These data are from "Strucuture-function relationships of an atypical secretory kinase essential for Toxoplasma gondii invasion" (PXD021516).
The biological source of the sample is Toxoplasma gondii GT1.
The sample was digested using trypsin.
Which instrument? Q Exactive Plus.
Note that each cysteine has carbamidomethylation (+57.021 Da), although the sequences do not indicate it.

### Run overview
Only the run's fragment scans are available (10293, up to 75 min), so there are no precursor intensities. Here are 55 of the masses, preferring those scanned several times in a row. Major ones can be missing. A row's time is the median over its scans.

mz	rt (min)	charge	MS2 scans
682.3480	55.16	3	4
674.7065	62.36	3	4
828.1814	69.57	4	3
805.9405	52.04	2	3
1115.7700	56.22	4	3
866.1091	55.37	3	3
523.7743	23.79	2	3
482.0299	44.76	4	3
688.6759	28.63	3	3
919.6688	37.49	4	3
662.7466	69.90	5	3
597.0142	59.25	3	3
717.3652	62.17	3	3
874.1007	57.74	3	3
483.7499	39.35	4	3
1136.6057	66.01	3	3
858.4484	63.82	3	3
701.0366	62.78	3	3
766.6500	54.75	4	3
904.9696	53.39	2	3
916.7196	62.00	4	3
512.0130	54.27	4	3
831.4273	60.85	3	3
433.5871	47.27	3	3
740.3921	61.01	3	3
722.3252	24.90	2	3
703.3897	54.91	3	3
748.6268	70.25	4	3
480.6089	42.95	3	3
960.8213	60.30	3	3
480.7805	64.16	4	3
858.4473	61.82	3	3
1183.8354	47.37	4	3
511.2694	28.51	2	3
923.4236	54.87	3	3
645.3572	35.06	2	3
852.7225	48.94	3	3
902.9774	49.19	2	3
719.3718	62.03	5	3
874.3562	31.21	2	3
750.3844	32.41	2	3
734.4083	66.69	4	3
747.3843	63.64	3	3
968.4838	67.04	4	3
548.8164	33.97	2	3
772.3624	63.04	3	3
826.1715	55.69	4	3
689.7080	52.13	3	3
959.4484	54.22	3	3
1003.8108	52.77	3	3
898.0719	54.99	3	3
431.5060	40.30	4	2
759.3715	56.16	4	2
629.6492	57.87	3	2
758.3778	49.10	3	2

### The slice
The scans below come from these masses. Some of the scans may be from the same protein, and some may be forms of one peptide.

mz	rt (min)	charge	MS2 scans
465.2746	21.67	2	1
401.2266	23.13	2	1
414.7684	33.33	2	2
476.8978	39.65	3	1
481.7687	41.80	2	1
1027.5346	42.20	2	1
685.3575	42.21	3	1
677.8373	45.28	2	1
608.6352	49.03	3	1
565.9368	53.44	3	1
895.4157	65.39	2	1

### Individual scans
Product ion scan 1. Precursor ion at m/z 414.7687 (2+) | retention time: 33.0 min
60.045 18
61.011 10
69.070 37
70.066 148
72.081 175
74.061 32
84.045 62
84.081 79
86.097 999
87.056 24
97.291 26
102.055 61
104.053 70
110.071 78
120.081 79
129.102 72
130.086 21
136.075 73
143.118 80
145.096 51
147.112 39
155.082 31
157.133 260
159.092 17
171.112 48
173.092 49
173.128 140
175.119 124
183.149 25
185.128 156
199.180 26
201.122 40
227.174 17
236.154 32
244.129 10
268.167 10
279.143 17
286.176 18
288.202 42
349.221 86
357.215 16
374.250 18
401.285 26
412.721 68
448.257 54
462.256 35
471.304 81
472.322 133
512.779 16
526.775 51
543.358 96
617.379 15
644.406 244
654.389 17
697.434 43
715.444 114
Peak annotations: 175.119 is y1 +R; 288.202 is y2 +L; 401.285 is y3 +L; 472.322 is y4 +A; 543.358 is y5 +A; 644.406 is y6 +T; 715.444 is y7 +A; 185.128 is b2 +IA; 286.176 is b3 +T; 357.215 is b4 +A; 697.434 is y7-H2O; 349.221 is y7-H2O++; 268.167 is b3-H2O; 157.133 is a2; 145.096 is internal AT-CO; 155.082 is internal AT-H2O; 173.092 is internal AT; 199.180 is internal LL-CO; 227.174 is internal LL; 244.129 is internal ATA; 74.061 is imm(T); 86.097 is imm(L/I)
Peptide call: IATAALLR
Reliability: confident
Source protein: PCI domain-containing protein (TGGT1_207770, A0A125YVW7)

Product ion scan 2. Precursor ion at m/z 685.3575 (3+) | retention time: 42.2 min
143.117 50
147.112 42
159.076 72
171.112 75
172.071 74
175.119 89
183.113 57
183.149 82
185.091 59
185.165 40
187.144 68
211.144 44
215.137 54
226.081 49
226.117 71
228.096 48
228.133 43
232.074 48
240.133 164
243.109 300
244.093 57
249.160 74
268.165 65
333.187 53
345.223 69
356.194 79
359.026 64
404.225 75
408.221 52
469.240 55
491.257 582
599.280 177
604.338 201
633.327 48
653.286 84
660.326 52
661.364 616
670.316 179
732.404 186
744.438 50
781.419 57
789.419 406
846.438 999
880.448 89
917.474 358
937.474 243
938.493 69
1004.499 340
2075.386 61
Peak annotations: 175.119 is y1 +R; 333.187 is y3 +AS; 404.225 is y4 +A; 491.257 is y5 +S; 604.338 is y6 +I; 661.364 is y7 +G; 732.404 is y8 +A; 789.419 is y9 +G; 846.438 is y10 +G; 917.474 is y11 +A; 1004.499 is y12 +S; 172.071 is b2 +NG; 243.109 is b3 +A; 356.194 is b4 +L; 599.280 is b6 +NE; 670.316 is b7 +A; 880.448 is b9 +PL; 937.474 is b10 +G; 226.081 is b3-NH3; 653.286 is b7-NH3; 143.117 is internal LG-CO; 159.076 is internal SA; 171.112 is internal LG; 183.149 is internal PL-CO; 211.144 is internal PL; 228.133 is internal LN; 244.093 is internal NE; 268.165 is internal PLG
Peptide call: NGALNEAPLGLSAGGAGISAASR
Reliability: confident
Source protein: PCI domain-containing protein (TGGT1_207770, A0A125YVW7)

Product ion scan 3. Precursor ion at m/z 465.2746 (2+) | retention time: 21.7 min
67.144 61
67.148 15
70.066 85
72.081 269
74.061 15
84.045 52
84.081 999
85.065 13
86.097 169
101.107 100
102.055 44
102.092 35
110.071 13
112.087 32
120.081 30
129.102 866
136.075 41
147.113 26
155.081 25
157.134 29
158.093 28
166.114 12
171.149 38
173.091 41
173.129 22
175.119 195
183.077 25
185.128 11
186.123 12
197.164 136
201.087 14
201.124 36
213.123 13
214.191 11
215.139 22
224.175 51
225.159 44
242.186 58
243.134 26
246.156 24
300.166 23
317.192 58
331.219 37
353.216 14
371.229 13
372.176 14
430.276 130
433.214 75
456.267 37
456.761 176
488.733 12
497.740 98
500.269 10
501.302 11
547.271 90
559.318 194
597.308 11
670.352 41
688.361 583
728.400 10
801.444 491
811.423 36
Peak annotations: 175.119 is y1 +R; 246.156 is y2 +A; 317.192 is y3 +A; 430.276 is y4 +L; 559.318 is y5 +E; 688.361 is y6 +E; 801.444 is y7 +L; 242.186 is b2 +KL; 371.229 is b3 +E; 500.269 is b4 +E; 158.093 is y1-NH3; 300.166 is y3-NH3; 670.352 is y6-H2O; 224.175 is b2-H2O; 225.159 is b2-NH3; 353.216 is b3-H2O; 101.107 is a1; 214.191 is a2; 456.267 is prec-H2O++; 456.761 is prec-NH3++; 157.134 is internal LA-CO; 185.128 is internal LA; 215.139 is internal LE-CO; 243.134 is internal LE; 372.176 is internal LEE; 84.045 is imm(E-H2O); 84.081 is imm(K-NH3); 86.097 is imm(L/I); 102.055 is imm(E); 112.087 is imm(R-NH3)
Peptide call: KLEELAAR
Reliability: confident
Source protein: PCI domain-containing protein (TGGT1_207770, A0A125YVW7)

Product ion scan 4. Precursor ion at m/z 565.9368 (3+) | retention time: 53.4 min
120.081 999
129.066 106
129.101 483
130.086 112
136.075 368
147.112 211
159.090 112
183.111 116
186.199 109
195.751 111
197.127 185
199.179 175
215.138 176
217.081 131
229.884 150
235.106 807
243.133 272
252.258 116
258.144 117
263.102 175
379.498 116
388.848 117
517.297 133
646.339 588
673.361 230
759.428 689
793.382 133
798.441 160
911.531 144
Peak annotations: 147.112 is y1 +K; 517.297 is y4 +ELQ; 646.339 is y5 +E; 759.428 is y6 +L; 263.102 is b2 +DF; 129.101 is y1-H2O; 130.086 is y1-NH3; 258.144 is y2-NH3; 235.106 is a2; 215.138 is internal EI-CO; 217.081 is internal SE; 243.133 is internal EI; 120.081 is imm(F)
Peptide call: DFSESEEILEELQK
Reliability: probable
Source protein: PCI domain-containing protein (TGGT1_207770, A0A125YVW7)

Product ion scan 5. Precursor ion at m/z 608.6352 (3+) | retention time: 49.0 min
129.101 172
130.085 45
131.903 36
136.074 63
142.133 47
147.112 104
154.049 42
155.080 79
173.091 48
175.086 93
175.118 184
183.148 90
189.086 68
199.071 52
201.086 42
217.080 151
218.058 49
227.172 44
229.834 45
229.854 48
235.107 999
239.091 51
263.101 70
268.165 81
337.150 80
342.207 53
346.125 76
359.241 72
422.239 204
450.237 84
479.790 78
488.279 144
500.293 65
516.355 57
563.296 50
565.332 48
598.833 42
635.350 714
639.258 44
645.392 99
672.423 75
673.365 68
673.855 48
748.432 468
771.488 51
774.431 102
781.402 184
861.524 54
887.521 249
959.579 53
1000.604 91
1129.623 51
Against scan 4, this peptide measures about 128.10 Da heavier. The peaks in common include that scan's b2 and y1. Shifted by that mass: scan 4's y4 to 645.392 (y5 here), y5 to 774.431 (y6 here), y6 to 887.521 (y7 here).
Peak annotations: 147.112 is y1 +K; 516.355 is y4 +LQK; 645.392 is y5 +E; 774.431 is y6 +E; 887.521 is y7 +L; 1000.604 is y8 +I; 565.332 is y9++ +E; 673.365 is y11++ +SE; 781.402 is y13++ +SE; 263.101 is b2 +DF; 129.101 is y1-H2O; 130.085 is y1-NH3; 235.107 is a2; 346.125 is internal ESE
Peptide call: DFSESEEILEELQKK
Reliability: confident
Source protein: PCI domain-containing protein (TGGT1_207770, A0A125YVW7)

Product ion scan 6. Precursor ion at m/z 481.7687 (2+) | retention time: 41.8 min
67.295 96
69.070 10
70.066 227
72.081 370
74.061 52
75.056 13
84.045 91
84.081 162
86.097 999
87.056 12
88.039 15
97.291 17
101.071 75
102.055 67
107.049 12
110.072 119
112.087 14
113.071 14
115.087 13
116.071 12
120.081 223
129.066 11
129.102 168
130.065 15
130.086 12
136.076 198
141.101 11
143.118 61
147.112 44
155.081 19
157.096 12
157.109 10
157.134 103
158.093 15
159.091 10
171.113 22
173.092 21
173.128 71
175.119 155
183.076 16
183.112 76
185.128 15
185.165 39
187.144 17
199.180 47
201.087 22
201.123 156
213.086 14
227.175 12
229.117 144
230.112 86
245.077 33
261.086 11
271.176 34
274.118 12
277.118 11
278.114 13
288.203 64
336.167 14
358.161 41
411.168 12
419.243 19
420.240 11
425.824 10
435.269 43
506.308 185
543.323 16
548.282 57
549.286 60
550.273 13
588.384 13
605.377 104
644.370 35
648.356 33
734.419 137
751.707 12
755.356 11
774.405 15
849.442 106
Peak annotations: 175.119 is y1 +R; 288.203 is y2 +L; 435.269 is y3 +F; 506.308 is y4 +A; 605.377 is y5 +V; 734.419 is y6 +E; 849.442 is y7 +D; 229.117 is b2 +LD; 358.161 is b3 +E; 157.109 is y1-H2O; 158.093 is y1-NH3; 271.176 is y2-NH3; 201.123 is a2; 143.118 is internal VA-CO; 171.113 is internal VA; 245.077 is internal DE; 72.081 is imm(V); 84.045 is imm(E-H2O); 86.097 is imm(L/I); 88.039 is imm(D); 102.055 is imm(E); 112.087 is imm(R-NH3); 120.081 is imm(F)
Peptide call: LDEVAFLR
Reliability: confident
Source protein: PCI domain-containing protein (TGGT1_207770, A0A125YVW7)

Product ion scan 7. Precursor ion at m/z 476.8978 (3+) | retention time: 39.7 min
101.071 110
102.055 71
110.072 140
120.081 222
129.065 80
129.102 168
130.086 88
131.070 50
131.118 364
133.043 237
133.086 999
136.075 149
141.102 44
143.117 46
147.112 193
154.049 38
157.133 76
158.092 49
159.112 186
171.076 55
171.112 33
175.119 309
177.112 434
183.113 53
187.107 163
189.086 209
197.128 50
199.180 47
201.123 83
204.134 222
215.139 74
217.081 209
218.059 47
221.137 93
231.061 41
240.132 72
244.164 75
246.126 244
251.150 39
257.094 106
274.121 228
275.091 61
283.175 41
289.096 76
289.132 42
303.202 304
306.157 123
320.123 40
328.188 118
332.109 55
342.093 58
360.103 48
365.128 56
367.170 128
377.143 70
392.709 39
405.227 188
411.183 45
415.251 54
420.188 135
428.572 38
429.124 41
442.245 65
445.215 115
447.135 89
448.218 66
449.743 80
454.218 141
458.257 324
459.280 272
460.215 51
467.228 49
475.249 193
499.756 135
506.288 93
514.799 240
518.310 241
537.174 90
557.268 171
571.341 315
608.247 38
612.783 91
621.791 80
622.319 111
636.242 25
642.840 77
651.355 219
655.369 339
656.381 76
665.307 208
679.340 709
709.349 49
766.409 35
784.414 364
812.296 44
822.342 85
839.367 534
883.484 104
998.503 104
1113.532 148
Peak annotations: 175.119 is y1 +R; 306.157 is y2 +M; 405.227 is y3 +V; 518.310 is y4 +L; 655.369 is y5 +H; 328.188 is y5++; 784.414 is y6 +E; 392.709 is y6++; 883.484 is y7 +V; 442.245 is y7++; 998.503 is y8 +D; 499.756 is y8++; 1113.532 is y9 +D; 557.268 is y9++; 621.791 is y10++ +E; 665.307 is y11++ +S; 187.107 is b2 +VS; 158.092 is y1-NH3; 289.132 is y2-NH3; 612.783 is y10-H2O++; 159.112 is a2; 332.109 is internal SED; 342.093 is internal EDD-H2O; 360.103 is internal EDD; 447.135 is internal SEDD; 102.055 is imm(E); 110.072 is imm(H)
Peptide call: VSEDDVEHLVMR
Reliability: confident
Source protein: PCI domain-containing protein (TGGT1_207770, A0A125YVW7)

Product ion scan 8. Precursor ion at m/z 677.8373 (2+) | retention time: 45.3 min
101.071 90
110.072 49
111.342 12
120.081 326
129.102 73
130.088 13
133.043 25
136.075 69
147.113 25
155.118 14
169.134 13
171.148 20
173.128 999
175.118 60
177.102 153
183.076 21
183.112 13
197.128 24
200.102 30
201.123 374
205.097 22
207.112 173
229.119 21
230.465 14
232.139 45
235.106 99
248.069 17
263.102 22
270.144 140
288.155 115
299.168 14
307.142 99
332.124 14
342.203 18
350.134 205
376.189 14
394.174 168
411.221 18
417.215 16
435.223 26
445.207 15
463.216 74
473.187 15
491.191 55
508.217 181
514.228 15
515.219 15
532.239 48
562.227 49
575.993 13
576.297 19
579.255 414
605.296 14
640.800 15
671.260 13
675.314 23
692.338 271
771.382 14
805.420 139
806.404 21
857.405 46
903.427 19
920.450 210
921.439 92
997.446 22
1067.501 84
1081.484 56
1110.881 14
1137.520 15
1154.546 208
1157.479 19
Peak annotations: 147.113 is y1 +K; 307.142 is y2 +C; 394.174 is y3 +S; 508.217 is y4 +N; 579.255 is y5 +A; 692.338 is y6 +I; 805.420 is y7 +L; 920.450 is y8 +D; 1154.546 is y10 +SF; 201.123 is b2 +SL; 288.155 is b3 +S; 435.223 is b4 +F; 129.102 is y1-H2O; 130.088 is y1-NH3; 491.191 is y4-NH3; 562.227 is y5-NH3; 675.314 is y6-NH3; 903.427 is y8-NH3; 1137.520 is y10-NH3; 183.112 is b2-H2O; 270.144 is b3-H2O; 417.215 is b4-H2O; 532.239 is b5-H2O; 173.128 is a2; 207.112 is internal SF-CO; 229.119 is internal DL; 235.106 is internal SF; 248.069 is internal SC; 263.102 is internal FD; 299.168 is internal IAN; 332.124 is internal SFD-H2O; 342.203 is internal DLI; 350.134 is internal SFD; 463.216 is internal LSFD; 120.081 is imm(F); 133.043 is imm(C(cam))
Peptide call: SLSFDLIANSCK
Reliability: confident
Source protein: PCI domain-containing protein (TGGT1_207770, A0A125YVW7)

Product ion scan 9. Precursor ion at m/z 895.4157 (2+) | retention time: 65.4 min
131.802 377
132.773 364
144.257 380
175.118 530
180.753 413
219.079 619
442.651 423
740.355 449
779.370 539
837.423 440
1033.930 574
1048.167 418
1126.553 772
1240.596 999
Peak annotations: 175.118 is y1 +R; 779.370 is y6; 1126.553 is y9 +SFI; 1240.596 is y10 +N; 219.079 is b2 +SM
Peptide call: SMSIMNSFINDIFDR
Reliability: probable
Source protein: Histone H2B (TGGT1_209910, A0A125YMF4)

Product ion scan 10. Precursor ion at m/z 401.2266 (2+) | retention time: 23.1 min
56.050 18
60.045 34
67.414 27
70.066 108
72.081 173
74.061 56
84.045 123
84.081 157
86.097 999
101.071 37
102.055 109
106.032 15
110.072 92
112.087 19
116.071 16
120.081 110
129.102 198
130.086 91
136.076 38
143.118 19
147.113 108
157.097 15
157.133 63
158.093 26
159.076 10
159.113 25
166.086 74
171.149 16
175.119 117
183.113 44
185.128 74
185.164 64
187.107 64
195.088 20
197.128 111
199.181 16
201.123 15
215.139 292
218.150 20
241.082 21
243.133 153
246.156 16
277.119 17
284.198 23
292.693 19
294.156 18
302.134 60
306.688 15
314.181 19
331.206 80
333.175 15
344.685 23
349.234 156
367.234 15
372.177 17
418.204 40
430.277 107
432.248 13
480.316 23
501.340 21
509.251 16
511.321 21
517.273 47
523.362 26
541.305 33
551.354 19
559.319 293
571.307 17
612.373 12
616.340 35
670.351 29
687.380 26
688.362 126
Relative to scan 3, this peptide measures about 128.10 Da lighter. The peaks in common include scan 3's y1, y2, y4, y5 and y6. Moved by the same mass: scan 3's b3 to 243.133 (b2 here), b4 to 372.177 (b3 here).
Peak annotations: 175.119 is y1 +R; 246.156 is y2 +A; 430.277 is y4 +LA; 559.319 is y5 +E; 688.362 is y6 +E; 344.685 is y6++; 243.133 is b2 +LE; 372.177 is b3 +E; 158.093 is y1-NH3; 541.305 is y5-H2O; 670.351 is y6-H2O; 215.139 is a2; 157.133 is internal LA-CO; 185.128 is internal LA; 84.045 is imm(E-H2O); 86.097 is imm(L/I); 102.055 is imm(E); 112.087 is imm(R-NH3)
Peptide call: LEELAAR
Reliability: probable
Source protein: PCI domain-containing protein (TGGT1_207770, A0A125YVW7)

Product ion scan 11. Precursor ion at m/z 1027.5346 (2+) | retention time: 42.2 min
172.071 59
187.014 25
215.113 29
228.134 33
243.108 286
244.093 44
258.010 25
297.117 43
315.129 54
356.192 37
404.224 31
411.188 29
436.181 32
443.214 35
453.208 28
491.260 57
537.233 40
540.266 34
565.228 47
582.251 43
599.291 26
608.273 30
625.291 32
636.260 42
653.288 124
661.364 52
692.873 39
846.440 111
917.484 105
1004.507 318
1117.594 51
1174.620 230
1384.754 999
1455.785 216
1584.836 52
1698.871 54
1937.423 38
The same neutral mass as scan 2, at another charge and at about the same time. Recurring here: that scan's b3, b4, y4, y5, y7, y10, y11 and y12.
Peak annotations: 404.224 is y4; 491.260 is y5 +S; 661.364 is y7 +GI; 846.440 is y10 +GGA; 917.484 is y11 +A; 1004.507 is y12 +S; 1117.594 is y13 +L; 1174.620 is y14 +G; 1384.754 is y16 +PL; 692.873 is y16++; 1455.785 is y17 +A; 1584.836 is y18 +E; 1698.871 is y19 +N; 172.071 is b2 +NG; 243.108 is b3 +A; 356.192 is b4 +L; 453.208 is b5-NH3; 582.251 is b6-NH3; 653.288 is b7-NH3; 215.113 is a3; 228.134 is internal LN; 244.093 is internal NE; 297.117 is internal NEA-H2O; 315.129 is internal NEA
Peptide call: NGALNEAPLGLSAGGAGISAASR
Reliability: confident
Source protein: PCI domain-containing protein (TGGT1_207770, A0A125YVW7)

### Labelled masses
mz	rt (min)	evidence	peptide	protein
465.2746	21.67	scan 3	KLEELAAR	PCI domain-containing protein (A0A125YVW7)
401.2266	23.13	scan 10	LEELAAR	PCI domain-containing protein (A0A125YVW7)
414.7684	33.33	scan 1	IATAALLR	PCI domain-containing protein (A0A125YVW7)
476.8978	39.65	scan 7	VSEDDVEHLVMR	PCI domain-containing protein (A0A125YVW7)
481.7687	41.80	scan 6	LDEVAFLR	PCI domain-containing protein (A0A125YVW7)
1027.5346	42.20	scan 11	NGALNEAPLGLSAGGAGISAASR	PCI domain-containing protein (A0A125YVW7)
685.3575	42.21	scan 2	NGALNEAPLGLSAGGAGISAASR	PCI domain-containing protein (A0A125YVW7)
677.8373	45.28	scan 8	SLSFDLIANSCK	PCI domain-containing protein (A0A125YVW7)
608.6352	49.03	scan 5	DFSESEEILEELQKK	PCI domain-containing protein (A0A125YVW7)
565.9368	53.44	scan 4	DFSESEEILEELQK	PCI domain-containing protein (A0A125YVW7)
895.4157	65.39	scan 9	SMSIMNSFINDIFDR	Histone H2B (A0A125YMF4)

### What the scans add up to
- Scans 1, 2, 3, 4, 5, 6, 7, 8, 10 and 11: 9 peptides of PCI domain-containing protein (TGGT1_207770, A0A125YVW7). These scans cover residues 21-28, 132-139, 218-232, 370-377 and 400-446 of its 511 residues.